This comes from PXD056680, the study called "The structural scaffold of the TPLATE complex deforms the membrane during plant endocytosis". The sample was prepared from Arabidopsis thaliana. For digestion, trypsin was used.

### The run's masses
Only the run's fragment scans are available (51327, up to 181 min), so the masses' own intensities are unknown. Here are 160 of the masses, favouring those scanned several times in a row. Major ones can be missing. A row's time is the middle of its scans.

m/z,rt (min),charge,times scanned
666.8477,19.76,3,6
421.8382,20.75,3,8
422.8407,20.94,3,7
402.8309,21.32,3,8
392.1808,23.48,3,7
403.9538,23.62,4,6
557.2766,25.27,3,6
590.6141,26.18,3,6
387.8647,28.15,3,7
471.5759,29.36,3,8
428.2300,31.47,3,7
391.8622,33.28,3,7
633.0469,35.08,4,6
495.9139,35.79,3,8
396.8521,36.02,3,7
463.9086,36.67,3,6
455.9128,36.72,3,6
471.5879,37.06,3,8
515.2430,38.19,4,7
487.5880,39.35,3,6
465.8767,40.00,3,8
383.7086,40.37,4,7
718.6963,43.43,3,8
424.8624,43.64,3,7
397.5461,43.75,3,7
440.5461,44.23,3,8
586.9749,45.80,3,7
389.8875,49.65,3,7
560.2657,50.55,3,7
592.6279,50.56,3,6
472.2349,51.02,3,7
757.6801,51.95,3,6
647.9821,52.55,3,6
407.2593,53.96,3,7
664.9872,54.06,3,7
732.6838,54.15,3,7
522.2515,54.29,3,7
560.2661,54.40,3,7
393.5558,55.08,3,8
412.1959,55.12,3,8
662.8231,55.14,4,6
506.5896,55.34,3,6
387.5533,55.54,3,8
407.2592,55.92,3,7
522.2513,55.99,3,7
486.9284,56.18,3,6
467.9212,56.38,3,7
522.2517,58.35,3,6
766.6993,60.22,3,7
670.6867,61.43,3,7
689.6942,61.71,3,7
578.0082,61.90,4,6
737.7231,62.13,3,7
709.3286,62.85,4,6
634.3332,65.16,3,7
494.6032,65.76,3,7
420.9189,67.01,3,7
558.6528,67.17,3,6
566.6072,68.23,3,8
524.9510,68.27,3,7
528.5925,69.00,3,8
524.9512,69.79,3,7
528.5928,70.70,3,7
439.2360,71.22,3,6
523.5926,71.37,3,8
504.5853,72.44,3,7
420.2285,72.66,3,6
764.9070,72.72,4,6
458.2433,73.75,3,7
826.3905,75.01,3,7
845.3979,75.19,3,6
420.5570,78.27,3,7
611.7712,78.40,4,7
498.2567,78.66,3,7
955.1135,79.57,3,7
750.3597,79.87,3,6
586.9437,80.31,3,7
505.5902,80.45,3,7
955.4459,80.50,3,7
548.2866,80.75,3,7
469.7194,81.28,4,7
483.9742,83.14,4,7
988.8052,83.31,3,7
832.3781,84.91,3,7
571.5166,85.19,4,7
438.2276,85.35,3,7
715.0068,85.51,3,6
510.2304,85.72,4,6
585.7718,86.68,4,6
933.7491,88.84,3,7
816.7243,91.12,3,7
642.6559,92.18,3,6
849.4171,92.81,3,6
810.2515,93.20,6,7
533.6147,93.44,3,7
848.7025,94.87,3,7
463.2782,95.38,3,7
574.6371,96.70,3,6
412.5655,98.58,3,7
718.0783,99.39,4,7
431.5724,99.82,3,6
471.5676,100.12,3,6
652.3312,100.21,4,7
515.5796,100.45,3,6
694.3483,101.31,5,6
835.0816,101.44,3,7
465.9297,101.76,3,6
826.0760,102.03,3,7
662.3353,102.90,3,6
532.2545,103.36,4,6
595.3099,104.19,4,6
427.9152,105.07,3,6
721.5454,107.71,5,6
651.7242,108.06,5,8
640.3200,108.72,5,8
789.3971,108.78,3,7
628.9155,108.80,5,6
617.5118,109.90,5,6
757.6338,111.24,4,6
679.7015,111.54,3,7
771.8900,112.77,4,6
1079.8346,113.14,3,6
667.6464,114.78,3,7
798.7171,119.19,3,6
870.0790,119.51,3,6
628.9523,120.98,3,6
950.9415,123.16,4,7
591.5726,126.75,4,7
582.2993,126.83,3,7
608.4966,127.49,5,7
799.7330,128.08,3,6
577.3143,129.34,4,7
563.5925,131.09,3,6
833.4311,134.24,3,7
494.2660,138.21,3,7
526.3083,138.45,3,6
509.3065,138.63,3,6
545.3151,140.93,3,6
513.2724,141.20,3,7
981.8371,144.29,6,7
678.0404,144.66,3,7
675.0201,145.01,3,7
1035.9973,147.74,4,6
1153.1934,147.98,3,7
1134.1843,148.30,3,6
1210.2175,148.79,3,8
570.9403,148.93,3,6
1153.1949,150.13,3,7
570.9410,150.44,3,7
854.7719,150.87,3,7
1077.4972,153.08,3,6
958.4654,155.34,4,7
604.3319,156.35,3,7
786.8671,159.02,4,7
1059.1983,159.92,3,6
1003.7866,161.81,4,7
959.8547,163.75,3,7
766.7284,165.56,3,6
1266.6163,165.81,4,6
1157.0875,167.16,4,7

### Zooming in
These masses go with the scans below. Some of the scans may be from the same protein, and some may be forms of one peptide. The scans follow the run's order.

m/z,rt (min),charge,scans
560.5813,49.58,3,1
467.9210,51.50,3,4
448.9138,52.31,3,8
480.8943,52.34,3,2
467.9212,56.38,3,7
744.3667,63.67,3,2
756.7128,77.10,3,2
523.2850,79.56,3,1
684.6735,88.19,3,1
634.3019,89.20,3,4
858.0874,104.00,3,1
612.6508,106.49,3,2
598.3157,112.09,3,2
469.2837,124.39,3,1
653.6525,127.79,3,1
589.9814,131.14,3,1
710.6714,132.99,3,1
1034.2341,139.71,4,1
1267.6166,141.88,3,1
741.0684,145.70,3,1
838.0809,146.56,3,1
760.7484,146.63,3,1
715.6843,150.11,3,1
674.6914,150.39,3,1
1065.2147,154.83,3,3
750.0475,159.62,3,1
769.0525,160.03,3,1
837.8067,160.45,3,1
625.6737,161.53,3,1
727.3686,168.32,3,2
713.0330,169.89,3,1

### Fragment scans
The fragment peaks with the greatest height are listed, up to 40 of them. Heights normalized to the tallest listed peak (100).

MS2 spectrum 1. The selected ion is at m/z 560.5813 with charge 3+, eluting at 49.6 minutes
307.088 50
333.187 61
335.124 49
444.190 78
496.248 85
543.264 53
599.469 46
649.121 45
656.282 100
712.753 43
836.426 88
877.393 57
Ranking:
#1 VQHYGYEFC(+57.02)YGTR | 90%
Ion assignments:
| m/z | ion |
|---|---|
| 333.187 | y3 |
| 496.248 | y4 |
| 656.282 | y5 |
| 877.393 | b7 |

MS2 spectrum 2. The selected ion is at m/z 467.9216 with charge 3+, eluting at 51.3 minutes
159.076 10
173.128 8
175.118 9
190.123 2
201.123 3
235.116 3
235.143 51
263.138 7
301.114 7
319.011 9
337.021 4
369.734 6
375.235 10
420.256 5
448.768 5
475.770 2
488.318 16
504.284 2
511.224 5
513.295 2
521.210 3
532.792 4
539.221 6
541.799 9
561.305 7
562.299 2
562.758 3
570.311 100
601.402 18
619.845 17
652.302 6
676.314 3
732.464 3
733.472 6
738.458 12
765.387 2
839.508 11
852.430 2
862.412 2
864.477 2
Ranking:
#1 YVGGE(+57.02)THIISIR | 90%
Ion assignments:
| m/z | ion |
|---|---|
| 173.128 | int(IS-CO) |
| 175.118 | y1 |
| 201.123 | int(IS) |
| 235.143 | a2 |
| 263.138 | b2 |
| 301.114 | int(GGE(+57.02)) |
| 369.734 | y6²⁺ |
| 375.235 | y3 |
| 420.256 | y7²⁺ |
| 488.318 | y4 |
| 504.284 | y8-H2O²⁺ |
| 513.295 | y8²⁺ |
| 532.792 | y9-H2O²⁺ |
| 541.799 | y9²⁺ |
| 561.305 | y10-H2O²⁺ |
| 570.311 | y10²⁺ |
| 601.402 | y5 |
| 619.845 | y11²⁺ |
| 738.458 | y6 |
| 839.508 | y7 |

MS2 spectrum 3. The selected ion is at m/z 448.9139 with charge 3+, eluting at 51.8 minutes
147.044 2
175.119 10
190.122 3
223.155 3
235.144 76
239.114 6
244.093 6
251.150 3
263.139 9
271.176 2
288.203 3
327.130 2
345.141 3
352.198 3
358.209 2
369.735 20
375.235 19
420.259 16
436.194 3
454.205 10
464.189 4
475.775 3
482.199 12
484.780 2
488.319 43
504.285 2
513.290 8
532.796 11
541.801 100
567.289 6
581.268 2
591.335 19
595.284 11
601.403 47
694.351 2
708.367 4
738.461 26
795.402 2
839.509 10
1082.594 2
Against scan 2, this peptide measures about 57.02 Da lighter. Shared peaks include that scan's y1, y3, y4, y5, y6, y6²⁺, y7 and y7²⁺. Shifted by that mass, divided by the ion's charge: that scan's y8²⁺ to 484.780, y9²⁺ to 513.290, y10²⁺ to 541.801, y11²⁺ to 591.335.
Ranking:
#1 YVGGETHIISIR | 99%
Ion assignments:
| m/z | ion |
|---|---|
| 175.119 | y1 |
| 223.155 | int(HI-CO) |
| 235.144 | a2 |
| 239.114 | int(TH) |
| 244.093 | int(GGE) |
| 251.150 | int(HI) |
| 263.139 | b2 |
| 271.176 | y2-NH3 |
| 288.203 | y2 |
| 345.141 | int(GGET) |
| 352.198 | int(THI) |
| 358.209 | y3-NH3 |
| 369.735 | y6²⁺ |
| 375.235 | y3 |
| 420.259 | y7²⁺ |
| 475.775 | y8-H2O²⁺ |
| 484.780 | y8²⁺ |
| 488.319 | y4 |
| 504.285 | y9-H2O²⁺ |
| 513.290 | y9²⁺ |
| 532.796 | y10-H2O²⁺ |
| 541.801 | y10²⁺ |
| 591.335 | y11²⁺ |
| 601.403 | y5 |
| 738.461 | y6 |
| 839.509 | y7 |
| 1082.594 | y10 |

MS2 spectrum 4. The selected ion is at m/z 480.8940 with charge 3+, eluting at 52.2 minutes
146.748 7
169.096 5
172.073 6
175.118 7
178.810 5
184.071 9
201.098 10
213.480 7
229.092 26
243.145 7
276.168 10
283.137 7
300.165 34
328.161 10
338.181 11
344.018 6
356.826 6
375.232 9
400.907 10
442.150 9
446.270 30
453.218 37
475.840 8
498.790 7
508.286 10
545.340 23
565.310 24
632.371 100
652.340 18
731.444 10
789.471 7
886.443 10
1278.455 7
Ranking:
#1 C(+57.02)SGHLSFSGGLYR | 99%
Ion assignments:
| m/z | ion |
|---|---|
| 175.118 | y1 |
| 338.181 | y2 |
| 442.150 | b4 |
| 508.286 | y4 |
| 565.310 | y5 |
| 652.340 | y6 |
| 886.443 | y8 |

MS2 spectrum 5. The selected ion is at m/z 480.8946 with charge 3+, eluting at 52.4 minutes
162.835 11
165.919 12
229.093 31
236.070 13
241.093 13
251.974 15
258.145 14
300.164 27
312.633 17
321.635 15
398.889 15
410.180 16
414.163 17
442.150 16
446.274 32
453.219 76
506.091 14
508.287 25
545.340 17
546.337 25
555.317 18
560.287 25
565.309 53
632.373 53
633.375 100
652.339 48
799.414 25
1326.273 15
The same precursor as scan 4 and at about the same time. Shared peaks include scan 4's b4, y4, y5 and y6.
Ranking:
#1 C(+57.02)SGHLSFSGGLYR | 90%
Ion assignments:
| m/z | ion |
|---|---|
| 312.633 | b6-H2O²⁺ |
| 321.635 | b6²⁺ |
| 442.150 | b4 |
| 508.287 | y4 |
| 560.287 | y10-NH3²⁺ |
| 565.309 | y5 |
| 652.339 | y6 |
| 799.414 | y7 |

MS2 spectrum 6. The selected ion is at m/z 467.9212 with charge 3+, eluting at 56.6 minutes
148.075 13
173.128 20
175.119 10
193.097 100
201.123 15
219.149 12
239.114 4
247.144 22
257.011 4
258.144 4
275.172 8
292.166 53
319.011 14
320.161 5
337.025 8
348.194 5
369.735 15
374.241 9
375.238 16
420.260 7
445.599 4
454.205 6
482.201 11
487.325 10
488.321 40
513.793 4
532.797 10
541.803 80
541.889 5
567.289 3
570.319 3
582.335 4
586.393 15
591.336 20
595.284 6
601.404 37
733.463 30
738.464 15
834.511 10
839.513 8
The same precursor as scan 2, but 5 min later. A modification may sit on another residue here, which would move the fragments between the two sites. Recurring here: that scan's y1, y3, y4, y5, y6, y6²⁺, y7 and y7²⁺.
Ranking:
#1 (+57.02)-YVGGETHIISIR | 75%
Ion assignments:
| m/z | ion |
|---|---|
| 173.128 | int(IS-CO) |
| 175.119 | y1 |
| 193.097 | a1 |
| 201.123 | int(IS) |
| 239.114 | int(TH) |
| 292.166 | a2 |
| 320.161 | b2 |
| 369.735 | y6²⁺ |
| 375.238 | y3 |
| 420.260 | y7²⁺ |
| 488.321 | y4 |
| 532.797 | y10-H2O²⁺ |
| 541.803 | y10²⁺ |
| 582.335 | y11-H2O²⁺ |
| 591.336 | y11²⁺ |
| 601.404 | y5 |
| 738.464 | y6 |
| 839.513 | y7 |

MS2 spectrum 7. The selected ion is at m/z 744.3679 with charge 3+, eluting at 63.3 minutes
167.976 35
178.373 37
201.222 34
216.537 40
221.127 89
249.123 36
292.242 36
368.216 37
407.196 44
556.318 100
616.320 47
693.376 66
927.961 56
Ranking:
#1 TFQGAETTM(+15.99)QNLTVHPNIGR | 60%
Ion assignments:
| m/z | ion |
|---|---|
| 221.127 | a2 |
| 249.123 | b2 |
| 556.318 | y5 |
| 616.320 | y11-NH3²⁺ |
| 693.376 | y6 |
| 927.961 | y17²⁺ |

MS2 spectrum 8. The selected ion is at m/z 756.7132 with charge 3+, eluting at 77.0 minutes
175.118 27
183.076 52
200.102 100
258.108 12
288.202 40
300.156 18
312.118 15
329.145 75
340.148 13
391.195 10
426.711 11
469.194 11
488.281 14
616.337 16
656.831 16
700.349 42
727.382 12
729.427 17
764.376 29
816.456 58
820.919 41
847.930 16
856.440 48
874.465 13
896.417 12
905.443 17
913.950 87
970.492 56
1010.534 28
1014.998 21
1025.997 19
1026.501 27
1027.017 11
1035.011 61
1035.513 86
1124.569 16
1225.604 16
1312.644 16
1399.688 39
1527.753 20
Ranking:
#1 AQEIDALQSSTNH(+57.02)SLQAELR | 90%
Ion assignments:
| m/z | ion |
|---|---|
| 175.118 | y1 |
| 183.076 | b2-NH3 |
| 200.102 | b2 |
| 258.108 | int(QE) |
| 288.202 | y2 |
| 300.156 | y5-NH3²⁺ |
| 312.118 | b3-NH3 |
| 329.145 | b3 |
| 488.281 | y4 |
| 616.337 | y5 |
| 656.831 | y11²⁺ |
| 700.349 | y12²⁺ |
| 729.427 | y6 |
| 764.376 | y13²⁺ |
| 816.456 | y7 |
| 820.919 | y14²⁺ |
| 847.930 | y15-NH3²⁺ |
| 856.440 | y15²⁺ |
| 905.443 | y16-NH3²⁺ |
| 913.950 | y16²⁺ |
| 970.492 | y17²⁺ |
| 1010.534 | y8 |
| 1025.997 | y18-H2O²⁺ |
| 1026.501 | y18-NH3²⁺ |
| 1035.011 | y18²⁺ |
| 1035.513 | y18²⁺+i |
| 1124.569 | y9 |
| 1312.644 | y11 |
| 1399.688 | y12 |
| 1527.753 | y13 |

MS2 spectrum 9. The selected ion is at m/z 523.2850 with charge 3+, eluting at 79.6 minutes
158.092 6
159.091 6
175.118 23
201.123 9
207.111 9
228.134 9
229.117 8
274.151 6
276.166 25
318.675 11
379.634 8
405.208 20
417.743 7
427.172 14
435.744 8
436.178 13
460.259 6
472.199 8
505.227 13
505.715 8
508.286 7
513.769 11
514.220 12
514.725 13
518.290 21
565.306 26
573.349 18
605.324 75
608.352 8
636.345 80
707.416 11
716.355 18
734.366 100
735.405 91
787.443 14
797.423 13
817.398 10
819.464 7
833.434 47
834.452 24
Ranking:
#1 HVGITGAVVESLETR | 99%
Ion assignments:
| m/z | ion |
|---|---|
| 158.092 | y1-NH3 |
| 175.118 | y1 |
| 201.123 | int(SL) |
| 228.134 | int(GAV) |
| 229.117 | int(VE) |
| 274.151 | b6-H2O²⁺ |
| 276.166 | y2 |
| 318.675 | b7²⁺ |
| 405.208 | y3 |
| 417.743 | b9²⁺ |
| 508.286 | b5 |
| 518.290 | y4 |
| 565.306 | b6 |
| 605.324 | y5 |
| 608.352 | a7 |
| 636.345 | b7 |
| 707.416 | a8 |
| 716.355 | y6-H2O |
| 734.366 | y6 |
| 735.405 | b8 |
| 833.434 | y7 |

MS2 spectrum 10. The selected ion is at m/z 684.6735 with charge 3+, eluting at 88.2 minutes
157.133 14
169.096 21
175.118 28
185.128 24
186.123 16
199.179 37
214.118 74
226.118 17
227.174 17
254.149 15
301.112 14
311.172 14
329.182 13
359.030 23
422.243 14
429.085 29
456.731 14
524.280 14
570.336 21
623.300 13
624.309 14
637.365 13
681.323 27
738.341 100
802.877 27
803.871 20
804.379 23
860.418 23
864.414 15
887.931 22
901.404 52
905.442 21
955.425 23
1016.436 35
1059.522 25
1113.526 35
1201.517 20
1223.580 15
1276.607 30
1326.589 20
Ranking:
#1 LANPQLTLGQDYGGNFSEK | 99%
Ion assignments:
| m/z | ion |
|---|---|
| 157.133 | a2 |
| 185.128 | b2 |
| 301.112 | int(GQD) |
| 524.280 | b5 |
| 623.300 | y17³⁺ |
| 624.309 | y5 |
| 637.365 | b6 |
| 681.323 | y6 |
| 738.341 | y7 |
| 901.404 | y8 |
| 1016.436 | y9 |
| 1201.517 | y11 |

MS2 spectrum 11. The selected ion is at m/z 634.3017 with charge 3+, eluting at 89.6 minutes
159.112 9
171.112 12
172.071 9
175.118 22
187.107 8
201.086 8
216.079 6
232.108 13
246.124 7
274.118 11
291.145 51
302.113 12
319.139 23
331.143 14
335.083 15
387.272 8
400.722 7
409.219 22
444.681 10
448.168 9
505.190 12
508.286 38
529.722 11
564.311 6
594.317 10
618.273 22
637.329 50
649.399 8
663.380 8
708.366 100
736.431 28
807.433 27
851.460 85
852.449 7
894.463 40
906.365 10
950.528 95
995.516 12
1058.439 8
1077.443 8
Ranking: unassigned

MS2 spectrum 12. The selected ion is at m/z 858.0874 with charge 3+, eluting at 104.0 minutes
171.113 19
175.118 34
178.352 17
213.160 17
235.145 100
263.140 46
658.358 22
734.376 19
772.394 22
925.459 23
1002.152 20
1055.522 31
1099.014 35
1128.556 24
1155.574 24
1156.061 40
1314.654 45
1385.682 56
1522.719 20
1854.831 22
Ranking:
#1 YVLSGSGDGTLHAWNIENPSEVAR | 90%
Ion assignments:
| m/z | ion |
|---|---|
| 171.113 | int(VA) |
| 175.118 | y1 |
| 213.160 | int(VL) |
| 235.145 | a2 |
| 263.140 | b2 |
| 658.358 | y6 |
| 772.394 | y7 |
| 1099.014 | y21²⁺ |
| 1128.556 | y10 |
| 1155.574 | y22²⁺ |
| 1314.654 | y11 |
| 1385.682 | y12 |
| 1522.719 | y13 |

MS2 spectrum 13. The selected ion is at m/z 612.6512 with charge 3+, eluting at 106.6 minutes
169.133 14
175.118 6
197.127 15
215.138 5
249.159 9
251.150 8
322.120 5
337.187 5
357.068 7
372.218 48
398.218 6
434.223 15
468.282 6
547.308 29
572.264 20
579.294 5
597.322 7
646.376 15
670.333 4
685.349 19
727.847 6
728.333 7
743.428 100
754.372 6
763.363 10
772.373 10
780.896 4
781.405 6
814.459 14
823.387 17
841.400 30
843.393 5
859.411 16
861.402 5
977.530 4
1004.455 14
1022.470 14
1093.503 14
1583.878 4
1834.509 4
Ranking: no confident match

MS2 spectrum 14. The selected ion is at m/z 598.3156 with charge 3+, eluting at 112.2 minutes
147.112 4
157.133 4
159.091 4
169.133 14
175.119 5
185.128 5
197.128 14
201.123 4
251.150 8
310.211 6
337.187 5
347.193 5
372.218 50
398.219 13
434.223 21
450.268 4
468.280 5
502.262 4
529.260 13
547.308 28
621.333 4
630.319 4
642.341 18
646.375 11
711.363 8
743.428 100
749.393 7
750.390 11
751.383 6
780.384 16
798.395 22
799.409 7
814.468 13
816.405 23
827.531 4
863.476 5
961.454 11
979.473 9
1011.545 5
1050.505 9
Ranking:
#1 IHFMLSSYAPVISAEK | 99%
Ion assignments:
| m/z | ion |
|---|---|
| 147.112 | y1 |
| 169.133 | int(PV-CO) |
| 197.128 | int(PV) |
| 201.123 | int(LS) |
| 251.150 | b2 |
| 310.211 | int(PVI) |
| 347.193 | y3 |
| 372.218 | y7²⁺ |
| 398.219 | b3 |
| 434.223 | y4 |
| 468.280 | int(PVISA) |
| 529.260 | b4 |
| 547.308 | y5 |
| 642.341 | b5 |
| 646.375 | y6 |
| 711.363 | b6-H2O |
| 743.428 | y7 |
| 750.390 | b14-H2O²⁺ |
| 798.395 | b7-H2O |
| 814.468 | y8 |
| 816.405 | b7 |
| 961.454 | b8-H2O |
| 979.473 | b8 |
| 1050.505 | b9 |

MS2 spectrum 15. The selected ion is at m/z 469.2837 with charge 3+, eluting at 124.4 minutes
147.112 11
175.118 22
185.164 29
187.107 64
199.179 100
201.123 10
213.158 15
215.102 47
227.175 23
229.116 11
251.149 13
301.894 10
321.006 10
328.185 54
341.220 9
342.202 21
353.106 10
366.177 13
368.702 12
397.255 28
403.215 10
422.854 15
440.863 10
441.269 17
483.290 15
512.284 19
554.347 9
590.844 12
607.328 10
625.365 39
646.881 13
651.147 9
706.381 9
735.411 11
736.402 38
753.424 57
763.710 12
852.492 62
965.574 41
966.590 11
Ranking:
#1 LLDVLVQLDHLK | 99%
Ion assignments:
| m/z | ion |
|---|---|
| 147.112 | y1 |
| 185.164 | int(VL-CO) |
| 187.107 | int(DV-CO) |
| 199.179 | a2 |
| 201.123 | int(LD-CO) |
| 213.158 | int(VL) |
| 215.102 | int(DV) |
| 227.175 | b2 |
| 229.116 | int(LD) |
| 251.149 | int(HL) |
| 328.185 | int(LDV) |
| 341.220 | int(LVQ) |
| 342.202 | b3 |
| 366.177 | int(LDH) |
| 368.702 | y6-NH3²⁺ |
| 397.255 | y3 |
| 441.269 | b4 |
| 483.290 | y8²⁺ |
| 512.284 | y4 |
| 625.365 | y5 |
| 646.881 | y11²⁺ |
| 735.411 | y6-H2O |
| 736.402 | y6-NH3 |
| 753.424 | y6 |
| 852.492 | y7 |
| 965.574 | y8 |

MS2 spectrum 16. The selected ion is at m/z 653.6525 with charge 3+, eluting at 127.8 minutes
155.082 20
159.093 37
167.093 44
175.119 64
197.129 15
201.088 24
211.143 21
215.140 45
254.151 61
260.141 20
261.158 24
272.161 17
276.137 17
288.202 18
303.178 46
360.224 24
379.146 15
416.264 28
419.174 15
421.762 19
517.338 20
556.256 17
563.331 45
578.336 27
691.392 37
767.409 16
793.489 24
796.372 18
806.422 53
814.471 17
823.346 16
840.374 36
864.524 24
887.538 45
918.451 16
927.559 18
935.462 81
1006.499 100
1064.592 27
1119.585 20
Ranking:
#1 WSYFQQLAEDQFIQR | 99%
Ion assignments:
| m/z | ion |
|---|---|
| 159.093 | W immonium |
| 175.119 | y1 |
| 201.088 | int(AE) |
| 261.158 | int(FI) |
| 276.137 | int(FQ) |
| 303.178 | y2 |
| 416.264 | y3 |
| 419.174 | b3-H2O |
| 563.331 | y4 |
| 691.392 | y5 |
| 806.422 | y6 |
| 823.346 | b6-NH3 |
| 840.374 | b6 |
| 935.462 | y7 |
| 1006.499 | y8 |
| 1119.585 | y9 |

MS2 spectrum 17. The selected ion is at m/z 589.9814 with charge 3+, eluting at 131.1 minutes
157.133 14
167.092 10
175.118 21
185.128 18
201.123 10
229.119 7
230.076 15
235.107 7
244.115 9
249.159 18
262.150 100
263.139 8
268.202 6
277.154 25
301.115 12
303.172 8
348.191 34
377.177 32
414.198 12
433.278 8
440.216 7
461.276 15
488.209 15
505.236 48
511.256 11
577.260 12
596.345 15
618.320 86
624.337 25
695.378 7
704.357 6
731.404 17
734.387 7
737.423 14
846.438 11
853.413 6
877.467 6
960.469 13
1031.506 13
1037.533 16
Ranking:
#1 LAYLYLANDILQN(+0.98)SR | 99%
Ion assignments:
| m/z | ion |
|---|---|
| 157.133 | a2 |
| 175.118 | y1 |
| 185.128 | b2 |
| 201.123 | int(DI-CO) |
| 229.119 | int(DI) |
| 230.076 | int(ND) |
| 235.107 | int(AY) |
| 244.115 | y4-H2O²⁺ |
| 249.159 | int(YL-CO) |
| 262.150 | y2 |
| 277.154 | int(YL) |
| 301.115 | int(AND) |
| 348.191 | b3 |
| 377.177 | y3 |
| 414.198 | int(LAND) |
| 433.278 | a4 |
| 440.216 | int(YLY) |
| 461.276 | b4 |
| 488.209 | y4-NH3 |
| 505.236 | y4 |
| 511.256 | int(AYLY) |
| 596.345 | a5 |
| 618.320 | y5 |
| 624.337 | b5 |
| 731.404 | y6 |
| 737.423 | b6 |
| 846.438 | y7 |
| 960.469 | y8 |
| 1031.506 | y9 |
| 1037.533 | b9 |

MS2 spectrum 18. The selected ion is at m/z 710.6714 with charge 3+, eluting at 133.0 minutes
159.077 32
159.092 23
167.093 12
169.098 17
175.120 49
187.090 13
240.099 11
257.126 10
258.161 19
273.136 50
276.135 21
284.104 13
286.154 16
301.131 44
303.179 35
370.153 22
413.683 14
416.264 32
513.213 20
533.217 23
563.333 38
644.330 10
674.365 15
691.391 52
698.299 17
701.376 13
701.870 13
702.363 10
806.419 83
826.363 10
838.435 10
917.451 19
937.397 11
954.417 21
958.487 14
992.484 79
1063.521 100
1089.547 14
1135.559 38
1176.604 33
Against scan 16, this peptide measures about 171.06 Da heavier. Shared peaks include scan 16's y1, y2, y3, y4, y5 and y6.
Ranking:
#1 NWSYFQQLAE(+57.02)DQFIQR | 75%
Ion assignments:
| m/z | ion |
|---|---|
| 159.092 | W immonium |
| 175.120 | y1 |
| 257.126 | int(QQ) |
| 273.136 | a2 |
| 276.135 | int(FQ) |
| 284.104 | b2-NH3 |
| 286.154 | y2-NH3 |
| 301.131 | b2 |
| 303.179 | y2 |
| 370.153 | b3-H2O |
| 416.264 | y3 |
| 533.217 | b4-H2O |
| 563.333 | y4 |
| 674.365 | y5-NH3 |
| 691.391 | y5 |
| 698.299 | b5 |
| 806.419 | y6 |
| 826.363 | b6 |
| 954.417 | b7 |
| 992.484 | y7 |
| 1063.521 | y8 |
| 1176.604 | y9 |

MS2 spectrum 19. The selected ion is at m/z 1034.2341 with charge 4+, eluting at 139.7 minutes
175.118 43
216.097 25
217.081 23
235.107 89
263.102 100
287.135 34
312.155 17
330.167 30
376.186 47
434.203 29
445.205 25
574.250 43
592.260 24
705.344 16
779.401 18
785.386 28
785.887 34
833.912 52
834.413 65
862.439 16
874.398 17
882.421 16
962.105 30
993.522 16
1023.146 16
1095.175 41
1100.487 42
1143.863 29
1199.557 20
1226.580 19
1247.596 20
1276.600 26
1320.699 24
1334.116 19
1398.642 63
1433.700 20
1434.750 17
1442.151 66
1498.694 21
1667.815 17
Ranking:
#1 DFLSEIFSQAISEDTSTVRPYPHDGAAVSMNVQNHDR | 90%
Ion assignments:
| m/z | ion |
|---|---|
| 175.118 | y1 |
| 216.097 | int(SQ) |
| 217.081 | int(SE) |
| 235.107 | a2 |
| 263.102 | b2 |
| 287.135 | int(SQA) |
| 312.155 | int(LSE-H2O) |
| 330.167 | int(LSE) |
| 376.186 | b3 |
| 434.203 | int(FSQA) |
| 445.205 | b4-H2O |
| 574.250 | b5-H2O |
| 592.260 | b5 |
| 705.344 | b6 |
| 874.398 | y16²⁺ |
| 882.421 | y7 |
| 1023.146 | y28³⁺ |
| 1100.487 | y9 |
| 1143.863 | y31³⁺ |
| 1199.557 | y10 |
| 1276.600 | y23²⁺ |
| 1334.116 | y24²⁺ |
| 1398.642 | y13 |
| 1442.151 | y26²⁺ |
| 1498.694 | y27²⁺ |

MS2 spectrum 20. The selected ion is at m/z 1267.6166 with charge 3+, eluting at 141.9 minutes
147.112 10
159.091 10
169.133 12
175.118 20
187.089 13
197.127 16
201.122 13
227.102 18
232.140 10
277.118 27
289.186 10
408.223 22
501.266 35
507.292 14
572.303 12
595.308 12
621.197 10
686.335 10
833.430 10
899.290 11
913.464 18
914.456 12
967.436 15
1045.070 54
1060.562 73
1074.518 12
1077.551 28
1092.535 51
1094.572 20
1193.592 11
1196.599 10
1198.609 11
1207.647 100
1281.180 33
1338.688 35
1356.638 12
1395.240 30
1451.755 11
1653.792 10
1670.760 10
Ranking:
#1 SDSDSEYDILDFPEVPNVLLRPTPGATSVNAPDAAK | 90%
Ion assignments:
| m/z | ion |
|---|---|
| 147.112 | y1 |
| 169.133 | int(VP-CO) |
| 197.127 | int(VP) |
| 201.122 | y2-NH3 |
| 227.102 | int(PE) |
| 289.186 | y3 |
| 501.266 | y5 |
| 572.303 | y6 |
| 621.197 | b6 |
| 686.335 | y7 |
| 899.290 | b8 |
| 1045.070 | y21²⁺ |
| 1198.609 | y13 |
| 1207.647 | y24²⁺ |
| 1281.180 | y25²⁺ |
| 1338.688 | y26²⁺ |
| 1395.240 | y27²⁺ |

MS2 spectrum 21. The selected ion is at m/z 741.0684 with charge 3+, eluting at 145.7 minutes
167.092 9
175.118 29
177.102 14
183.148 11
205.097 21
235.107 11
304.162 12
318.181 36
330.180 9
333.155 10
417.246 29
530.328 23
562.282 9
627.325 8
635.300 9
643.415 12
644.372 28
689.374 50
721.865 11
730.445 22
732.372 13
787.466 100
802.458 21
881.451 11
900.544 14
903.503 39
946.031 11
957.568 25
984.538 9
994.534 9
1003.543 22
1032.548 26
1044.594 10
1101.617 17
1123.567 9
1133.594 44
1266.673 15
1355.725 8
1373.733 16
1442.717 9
Ranking:
#1 GFLVFNAVGGGTGSGLGSLLLER | 99%
Ion assignments:
| m/z | ion |
|---|---|
| 175.118 | y1 |
| 177.102 | a2 |
| 205.097 | b2 |
| 304.162 | y2 |
| 318.181 | b3 |
| 333.155 | int(FNA) |
| 417.246 | b4 |
| 530.328 | y4 |
| 643.415 | y5 |
| 730.445 | y6 |
| 732.372 | b7-NH3 |
| 787.466 | y7 |
| 900.544 | y8 |
| 957.568 | y9 |
| 1044.594 | y10 |
| 1101.617 | y11 |
| 1355.725 | y15-H2O |
| 1373.733 | y15 |

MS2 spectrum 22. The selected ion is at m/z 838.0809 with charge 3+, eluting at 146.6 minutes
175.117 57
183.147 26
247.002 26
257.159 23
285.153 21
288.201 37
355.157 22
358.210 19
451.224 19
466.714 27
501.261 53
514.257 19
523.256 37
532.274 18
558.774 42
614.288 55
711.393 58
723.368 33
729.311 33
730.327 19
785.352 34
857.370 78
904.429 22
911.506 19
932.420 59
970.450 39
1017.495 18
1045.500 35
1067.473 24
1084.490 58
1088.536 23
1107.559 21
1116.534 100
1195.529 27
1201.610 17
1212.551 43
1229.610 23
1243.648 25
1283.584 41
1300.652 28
Ranking: unidentified

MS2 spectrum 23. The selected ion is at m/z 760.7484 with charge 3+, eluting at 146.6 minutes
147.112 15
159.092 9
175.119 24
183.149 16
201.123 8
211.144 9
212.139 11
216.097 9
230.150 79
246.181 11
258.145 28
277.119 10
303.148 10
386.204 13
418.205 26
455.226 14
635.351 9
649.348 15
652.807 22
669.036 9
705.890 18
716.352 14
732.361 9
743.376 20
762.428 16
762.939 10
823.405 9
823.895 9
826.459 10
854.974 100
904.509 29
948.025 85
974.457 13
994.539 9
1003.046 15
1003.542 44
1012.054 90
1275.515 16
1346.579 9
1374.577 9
Ranking:
#1 (+57.02)-SLQSVGQIIGEVLRPLDNER | 60%
Ion assignments:
| m/z | ion |
|---|---|
| 175.119 | y1 |
| 183.149 | int(PL-CO) |
| 211.144 | int(PL) |
| 216.097 | int(QS) |
| 230.150 | a2 |
| 258.145 | b2 |
| 386.204 | b3 |
| 418.205 | y3 |
| 455.226 | b4-H2O |
| 649.348 | y11²⁺ |
| 705.890 | y12²⁺ |
| 743.376 | y6 |
| 762.428 | y13²⁺ |
| 826.459 | y14²⁺ |
| 854.974 | y15²⁺ |
| 904.509 | y16²⁺ |
| 948.025 | y17²⁺ |
| 994.539 | y8-H2O |
| 1003.046 | y18-H2O²⁺ |
| 1003.542 | y18-NH3²⁺ |
| 1012.054 | y18²⁺ |

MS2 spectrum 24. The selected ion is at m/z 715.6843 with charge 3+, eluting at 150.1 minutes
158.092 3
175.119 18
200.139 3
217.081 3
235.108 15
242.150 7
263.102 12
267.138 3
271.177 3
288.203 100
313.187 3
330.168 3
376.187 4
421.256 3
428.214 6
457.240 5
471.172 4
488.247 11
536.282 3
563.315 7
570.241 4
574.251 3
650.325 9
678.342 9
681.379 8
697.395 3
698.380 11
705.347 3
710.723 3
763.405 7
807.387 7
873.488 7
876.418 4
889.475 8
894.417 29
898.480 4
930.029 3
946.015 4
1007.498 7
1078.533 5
Relative to scan 19, the neutral mass is about 1988.88 Da lighter. Shared peaks include scan 19's b2, b3, b6 and y1.
Ranking:
#1 DFLSEIFSQAISEDTSTVR | 99%
Ion assignments:
| m/z | ion |
|---|---|
| 158.092 | y1-NH3 |
| 175.119 | y1 |
| 235.108 | a2 |
| 263.102 | b2 |
| 313.187 | int(QAI) |
| 330.168 | int(LSE) |
| 376.187 | b3 |
| 563.315 | y5 |
| 574.251 | b5-H2O |
| 678.342 | y6 |
| 705.347 | b6 |
| 807.387 | y7 |
| 894.417 | y8 |
| 1007.498 | y9 |
| 1078.533 | y10 |

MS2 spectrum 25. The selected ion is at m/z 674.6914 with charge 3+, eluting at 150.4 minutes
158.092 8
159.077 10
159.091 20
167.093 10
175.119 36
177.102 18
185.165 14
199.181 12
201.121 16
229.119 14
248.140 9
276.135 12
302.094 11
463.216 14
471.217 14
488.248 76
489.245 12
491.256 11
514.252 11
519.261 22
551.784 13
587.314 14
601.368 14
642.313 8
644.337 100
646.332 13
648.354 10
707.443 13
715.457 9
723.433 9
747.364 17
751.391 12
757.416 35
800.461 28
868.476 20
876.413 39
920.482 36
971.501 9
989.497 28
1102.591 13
Ranking:
#1 (+57.02)-FASGVLDELLYLGVPSER | 65%
Ion assignments:
| m/z | ion |
|---|---|
| 158.092 | y1-NH3 |
| 159.077 | int(AS) |
| 175.119 | y1 |
| 177.102 | a1 |
| 229.119 | int(LD) |
| 248.140 | a2 |
| 276.135 | b2 |
| 471.217 | y4-NH3 |
| 488.248 | y4 |
| 519.261 | b5 |
| 587.314 | y5 |
| 644.337 | y6 |
| 747.364 | b7 |
| 757.416 | y7 |
| 876.413 | b8 |
| 920.482 | y8 |
| 971.501 | b9-H2O |
| 989.497 | b9 |
| 1102.591 | b10 |

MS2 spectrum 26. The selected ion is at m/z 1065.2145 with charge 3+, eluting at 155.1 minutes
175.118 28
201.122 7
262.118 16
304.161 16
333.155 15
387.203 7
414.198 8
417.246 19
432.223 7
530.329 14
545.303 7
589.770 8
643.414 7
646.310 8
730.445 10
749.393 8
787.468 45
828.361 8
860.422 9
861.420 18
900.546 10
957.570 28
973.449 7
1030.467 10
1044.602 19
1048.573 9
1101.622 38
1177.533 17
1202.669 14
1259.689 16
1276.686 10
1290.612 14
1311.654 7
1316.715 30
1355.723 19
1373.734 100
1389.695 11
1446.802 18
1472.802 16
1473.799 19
Compared with scan 21, the neutral mass is about 972.44 Da heavier. Recurring here: scan 21's y5, y6, y7, y8, y9, y10, y11 and y15. Moved by the same mass: that scan's b2 to 1177.533 (b11 here), b3 to 1290.612 (b12 here), b4 to 1389.695 (b13 here).
Ranking:
#1 LADNC(+57.02)TGLQGFLVFNAVGGGTGSGLGSLLLER | 99%
Ion assignments:
| m/z | ion |
|---|---|
| 175.118 | y1 |
| 201.122 | int(SL) |
| 262.118 | int(FN) |
| 304.161 | y2 |
| 333.155 | int(QGF) |
| 414.198 | b4 |
| 417.246 | y3 |
| 432.223 | int(VFNA) |
| 530.329 | y4 |
| 643.414 | y5 |
| 730.445 | y6 |
| 787.468 | y7 |
| 828.361 | b8-NH3 |
| 900.546 | y8 |
| 957.570 | y9 |
| 973.449 | b9 |
| 1030.467 | b10 |
| 1044.602 | y10 |
| 1101.622 | y11 |
| 1177.533 | b11 |
| 1202.669 | y12 |
| 1259.689 | y13 |
| 1290.612 | b12 |
| 1316.715 | y14 |
| 1355.723 | y15-H2O |
| 1373.734 | y15 |
| 1389.695 | b13 |
| 1472.802 | y16 |
| 1473.799 | y16+i |

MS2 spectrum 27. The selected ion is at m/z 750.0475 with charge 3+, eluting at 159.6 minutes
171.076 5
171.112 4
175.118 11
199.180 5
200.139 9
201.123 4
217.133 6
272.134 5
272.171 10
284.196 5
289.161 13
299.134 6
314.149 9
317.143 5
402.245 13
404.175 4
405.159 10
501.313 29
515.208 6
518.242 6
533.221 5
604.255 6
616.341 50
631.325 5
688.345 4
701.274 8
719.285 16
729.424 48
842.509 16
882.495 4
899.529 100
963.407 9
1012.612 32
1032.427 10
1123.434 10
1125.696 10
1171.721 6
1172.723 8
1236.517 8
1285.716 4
Ranking:
#1 STQSEADPFC(+57.02)LLGLLDVLNR | 99%
Ion assignments:
| m/z | ion |
|---|---|
| 171.076 | b2-H2O |
| 171.112 | int(LG) |
| 175.118 | y1 |
| 272.134 | y2-NH3 |
| 284.196 | int(LLG) |
| 289.161 | y2 |
| 299.134 | b3-H2O |
| 317.143 | b3 |
| 402.245 | y3 |
| 404.175 | b4 |
| 405.159 | int(PFC(+57.02)) |
| 501.313 | y4 |
| 515.208 | b5-H2O |
| 518.242 | int(PFC(+57.02)L) |
| 533.221 | b5 |
| 604.255 | b6 |
| 616.341 | y5 |
| 631.325 | int(PFC(+57.02)LL) |
| 688.345 | int(PFC(+57.02)LLG) |
| 701.274 | b7-H2O |
| 719.285 | b7 |
| 729.424 | y6 |
| 842.509 | y7 |
| 882.495 | y8-NH3 |
| 899.529 | y8 |
| 963.407 | b9 |
| 1012.612 | y9 |
| 1123.434 | b10 |
| 1125.696 | y10 |
| 1236.517 | b11 |
| 1285.716 | y11 |

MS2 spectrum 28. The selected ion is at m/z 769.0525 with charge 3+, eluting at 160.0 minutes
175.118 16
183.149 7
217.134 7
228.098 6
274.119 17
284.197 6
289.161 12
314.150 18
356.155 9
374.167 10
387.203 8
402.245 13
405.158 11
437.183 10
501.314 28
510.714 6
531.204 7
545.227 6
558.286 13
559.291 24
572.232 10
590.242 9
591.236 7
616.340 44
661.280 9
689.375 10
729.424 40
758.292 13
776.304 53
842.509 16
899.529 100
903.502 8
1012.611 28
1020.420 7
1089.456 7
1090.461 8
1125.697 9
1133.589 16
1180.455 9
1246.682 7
Relative to scan 27, the neutral mass is about 57.02 Da heavier. The peaks in common include scan 27's y3, y4, y5, y6, y7, y8, y9 and y10. Shifted by that mass: scan 27's b3 to 374.167, b5 to 590.242, b6 to 661.280, b7 to 776.304, b9 to 1020.420.
Ranking:
#1 (+57.02)-STQSEADPFC(+57.02)LLGLLDVLNR | 70%
Ion assignments:
| m/z | ion |
|---|---|
| 175.118 | y1 |
| 228.098 | b2-H2O |
| 284.197 | int(LLG) |
| 289.161 | y2 |
| 356.155 | b3-H2O |
| 374.167 | b3 |
| 387.203 | int(C(+57.02)LL) |
| 402.245 | y3 |
| 405.158 | int(PFC(+57.02)) |
| 501.314 | y4 |
| 572.232 | b5-H2O |
| 590.242 | b5 |
| 616.340 | y5 |
| 661.280 | b6 |
| 729.424 | y6 |
| 758.292 | b7-H2O |
| 776.304 | b7 |
| 842.509 | y7 |
| 899.529 | y8 |
| 1012.611 | y9 |
| 1020.420 | b9 |
| 1125.697 | y10 |
| 1180.455 | b10 |

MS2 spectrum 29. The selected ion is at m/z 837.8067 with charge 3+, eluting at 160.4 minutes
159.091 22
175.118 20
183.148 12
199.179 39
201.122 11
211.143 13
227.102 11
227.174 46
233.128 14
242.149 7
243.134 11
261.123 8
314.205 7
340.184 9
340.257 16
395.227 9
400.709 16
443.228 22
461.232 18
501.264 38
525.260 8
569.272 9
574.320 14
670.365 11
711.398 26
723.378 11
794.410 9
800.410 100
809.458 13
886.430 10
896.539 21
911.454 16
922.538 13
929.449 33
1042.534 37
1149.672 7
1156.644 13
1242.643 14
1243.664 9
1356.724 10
Ranking:
#1 LLILSNLEPYLSLLEPELNAEK | 90%
Ion assignments:
| m/z | ion |
|---|---|
| 199.179 | a2 |
| 201.122 | int(LS) |
| 227.102 | int(EP) |
| 227.174 | b2 |
| 233.128 | int(PY-CO) |
| 243.134 | int(LE) |
| 261.123 | int(PY) |
| 314.205 | int(ILS) |
| 340.184 | int(LEP) |
| 340.257 | b3 |
| 400.709 | y7²⁺ |
| 461.232 | y4 |
| 525.260 | int(PELNA) |
| 574.320 | y5 |
| 800.410 | y7 |
| 896.539 | b8 |
| 929.449 | y8 |
| 1042.534 | y9 |
| 1156.644 | b10 |
| 1242.643 | y11 |

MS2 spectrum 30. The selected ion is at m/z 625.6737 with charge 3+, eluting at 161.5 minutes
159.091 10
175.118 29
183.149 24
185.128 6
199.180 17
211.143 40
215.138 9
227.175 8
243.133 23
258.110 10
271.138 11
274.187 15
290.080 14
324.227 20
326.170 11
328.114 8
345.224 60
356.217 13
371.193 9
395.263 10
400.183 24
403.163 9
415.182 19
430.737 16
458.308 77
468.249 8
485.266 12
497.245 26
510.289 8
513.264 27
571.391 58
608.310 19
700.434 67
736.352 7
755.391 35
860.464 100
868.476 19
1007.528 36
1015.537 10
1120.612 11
Ranking:
#1 AAQEILELFC(+57.02)ELIAVR | 99%
Ion assignments:
| m/z | ion |
|---|---|
| 175.118 | y1 |
| 185.128 | int(IA) |
| 199.180 | int(IL-CO) |
| 215.138 | int(EI-CO) |
| 227.175 | int(IL) |
| 243.133 | int(EI) |
| 258.110 | int(QE) |
| 271.138 | b3 |
| 274.187 | y2 |
| 290.080 | int(C(+57.02)E) |
| 345.224 | y3 |
| 356.217 | int(EIL) |
| 371.193 | int(QEI) |
| 400.183 | b4 |
| 403.163 | int(C(+57.02)EL) |
| 430.737 | y7²⁺ |
| 458.308 | y4 |
| 513.264 | b5 |
| 571.391 | y5 |
| 700.434 | y6 |
| 755.391 | b7 |
| 860.464 | y7 |
| 868.476 | b8 |
| 1007.528 | y8 |
| 1015.537 | b9 |
| 1120.612 | y9 |

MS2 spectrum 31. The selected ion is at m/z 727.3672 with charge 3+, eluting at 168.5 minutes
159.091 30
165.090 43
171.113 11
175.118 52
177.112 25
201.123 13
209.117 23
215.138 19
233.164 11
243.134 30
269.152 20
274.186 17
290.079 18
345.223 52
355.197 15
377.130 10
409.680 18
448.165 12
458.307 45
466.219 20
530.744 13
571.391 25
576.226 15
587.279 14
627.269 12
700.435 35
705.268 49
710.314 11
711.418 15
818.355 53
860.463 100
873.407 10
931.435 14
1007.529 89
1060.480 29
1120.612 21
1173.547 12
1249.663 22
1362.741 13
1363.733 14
Ranking: not identified

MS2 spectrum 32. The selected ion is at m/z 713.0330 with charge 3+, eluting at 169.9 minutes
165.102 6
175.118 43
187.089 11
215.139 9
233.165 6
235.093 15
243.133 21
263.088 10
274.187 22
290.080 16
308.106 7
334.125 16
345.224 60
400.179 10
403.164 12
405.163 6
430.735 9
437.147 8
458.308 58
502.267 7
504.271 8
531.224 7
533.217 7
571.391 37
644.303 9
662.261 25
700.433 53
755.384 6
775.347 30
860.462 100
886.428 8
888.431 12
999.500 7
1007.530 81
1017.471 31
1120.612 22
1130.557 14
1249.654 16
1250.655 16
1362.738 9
Relative to scan 30, the neutral mass is about 262.08 Da heavier. Shared peaks include scan 30's y3, y4, y5, y6, y7, y7²⁺, y8 and y9. Shifted by that mass: scan 30's b3 to 533.217 (b5 here), b4 to 662.261 (b6 here), b5 to 775.347 (b7 here), b7 to 1017.471 (b9 here), b8 to 1130.557 (b10 here).
Ranking:
#1 MMAAQEILELFC(+57.02)ELIAVR | 99%
Ion assignments:
| m/z | ion |
|---|---|
| 175.118 | y1 |
| 215.139 | int(EI-CO) |
| 235.093 | a2 |
| 243.133 | int(EI) |
| 263.088 | b2 |
| 274.187 | y2 |
| 290.080 | int(C(+57.02)E) |
| 308.106 | int(FC(+57.02)) |
| 334.125 | b3 |
| 345.224 | y3 |
| 400.179 | int(AAQE) |
| 403.164 | int(C(+57.02)EL) |
| 405.163 | b4 |
| 430.735 | y7²⁺ |
| 437.147 | int(FC(+57.02)E) |
| 458.308 | y4 |
| 504.271 | y8²⁺ |
| 533.217 | b5 |
| 571.391 | y5 |
| 662.261 | b6 |
| 700.433 | y6 |
| 775.347 | b7 |
| 860.462 | y7 |
| 888.431 | b8 |
| 1007.530 | y8 |
| 1017.471 | b9 |
| 1120.612 | y9 |
| 1130.557 | b10 |
| 1249.654 | y10 |
| 1250.655 | y10+i |
| 1362.738 | y11 |

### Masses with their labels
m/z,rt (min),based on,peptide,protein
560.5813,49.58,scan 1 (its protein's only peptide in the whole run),VQHYGYEFC(+57.02)YGTR,ALKBH8 (rests on one peptide)
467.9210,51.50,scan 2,YVGGE(+57.02)THIISIR,RAF20
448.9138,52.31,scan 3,YVGGETHIISIR,RAF20
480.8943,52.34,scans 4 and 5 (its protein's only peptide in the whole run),C(+57.02)SGHLSFSGGLYR,PARP1 (rests on one peptide)
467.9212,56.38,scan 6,(+57.02)-YVGGETHIISIR (uncertain),"RAF20, if the peptide is right"
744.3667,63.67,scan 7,TFQGAETTM(+15.99)QNLTVHPNIGR (uncertain),"Uncharacterized protein (A0A178V8C7), if the peptide is right"
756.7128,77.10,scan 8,AQEIDALQSSTNH(+57.02)SLQAELR,DUF7725 domain-containing protein (Q9FJC2)
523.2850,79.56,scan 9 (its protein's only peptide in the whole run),HVGITGAVVESLETR,Metal ion-binding protein (F4IX22) (rests on one peptide)
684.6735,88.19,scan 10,LANPQLTLGQDYGGNFSEK,RAF20
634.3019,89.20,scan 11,unknown,-
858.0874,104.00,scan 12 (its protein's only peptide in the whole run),YVLSGSGDGTLHAWNIENPSEVAR,APRF1 (rests on one peptide)
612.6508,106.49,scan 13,unknown,-
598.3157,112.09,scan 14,IHFMLSSYAPVISAEK,TUBA2 (or a close relative)
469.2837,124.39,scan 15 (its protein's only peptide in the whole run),LLDVLVQLDHLK,PIR (rests on one peptide)
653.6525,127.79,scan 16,WSYFQQLAEDQFIQR,RAF20
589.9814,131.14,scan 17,LAYLYLANDILQN(+0.98)SR,CID domain-containing protein (A0A654FCF4)
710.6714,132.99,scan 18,NWSYFQQLAE(+57.02)DQFIQR (uncertain),"RAF20, if the peptide is right"
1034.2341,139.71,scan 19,DFLSEIFSQAISEDTSTVRPYPHDGAAVSMNVQNHDR,RAF20
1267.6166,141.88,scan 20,SDSDSEYDILDFPEVPNVLLRPTPGATSVNAPDAAK,Regulator of Vps4 activity in the MVB pathway protein (A0A654EF48)
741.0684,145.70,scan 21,GFLVFNAVGGGTGSGLGSLLLER,TUBA2 (or a close relative)
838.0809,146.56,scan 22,unknown,-
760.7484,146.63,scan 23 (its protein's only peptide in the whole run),(+57.02)-SLQSVGQIIGEVLRPLDNER (uncertain),"RPT4A (or a close relative), if the peptide is right (rests on one peptide)"
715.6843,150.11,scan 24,DFLSEIFSQAISEDTSTVR,RAF20
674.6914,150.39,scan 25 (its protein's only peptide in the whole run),(+57.02)-FASGVLDELLYLGVPSER (uncertain),"SLK2, if the peptide is right (rests on one peptide)"
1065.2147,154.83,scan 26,LADNC(+57.02)TGLQGFLVFNAVGGGTGSGLGSLLLER,TUBA2 (or a close relative)
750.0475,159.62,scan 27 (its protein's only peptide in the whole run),STQSEADPFC(+57.02)LLGLLDVLNR,VIP2 (rests on one peptide)
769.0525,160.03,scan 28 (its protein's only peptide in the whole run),(+57.02)-STQSEADPFC(+57.02)LLGLLDVLNR (uncertain),"VIP2, if the peptide is right (rests on one peptide)"
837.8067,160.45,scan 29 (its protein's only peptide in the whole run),LLILSNLEPYLSLLEPELNAEK,TAF6 (rests on one peptide)
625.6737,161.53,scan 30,AAQEILELFC(+57.02)ELIAVR,Regulator of Vps4 activity in the MVB pathway protein (A0A654EF48)
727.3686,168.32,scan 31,unknown,-
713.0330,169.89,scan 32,MMAAQEILELFC(+57.02)ELIAVR,Regulator of Vps4 activity in the MVB pathway protein (A0A654EF48)

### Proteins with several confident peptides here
- Scans 2, 3, 10, 16, 19 and 24: 5 peptides of RAF-like serine/threonine-protein kinase 20 (RAF20, Q9SAJ2). These scans cover residues 198-209, 783-819, 822-836 and 875-893 of its 1248 residues. Scans 6 and 18 may belong here too.
- Scans 14, 21 and 26: 3 peptides of Tubulin alpha-2 chain (TUBA2, B9DGT7). These scans cover residues 125-156 and 265-280 of its 450 residues. Each could also come from a close relative.
- Scans 20, 30 and 32: 3 peptides of Regulator of Vps4 activity in the MVB pathway protein (AN1_LOCUS3453, A0A654EF48). These scans cover residues 71-88 and 234-269 of its 619 residues.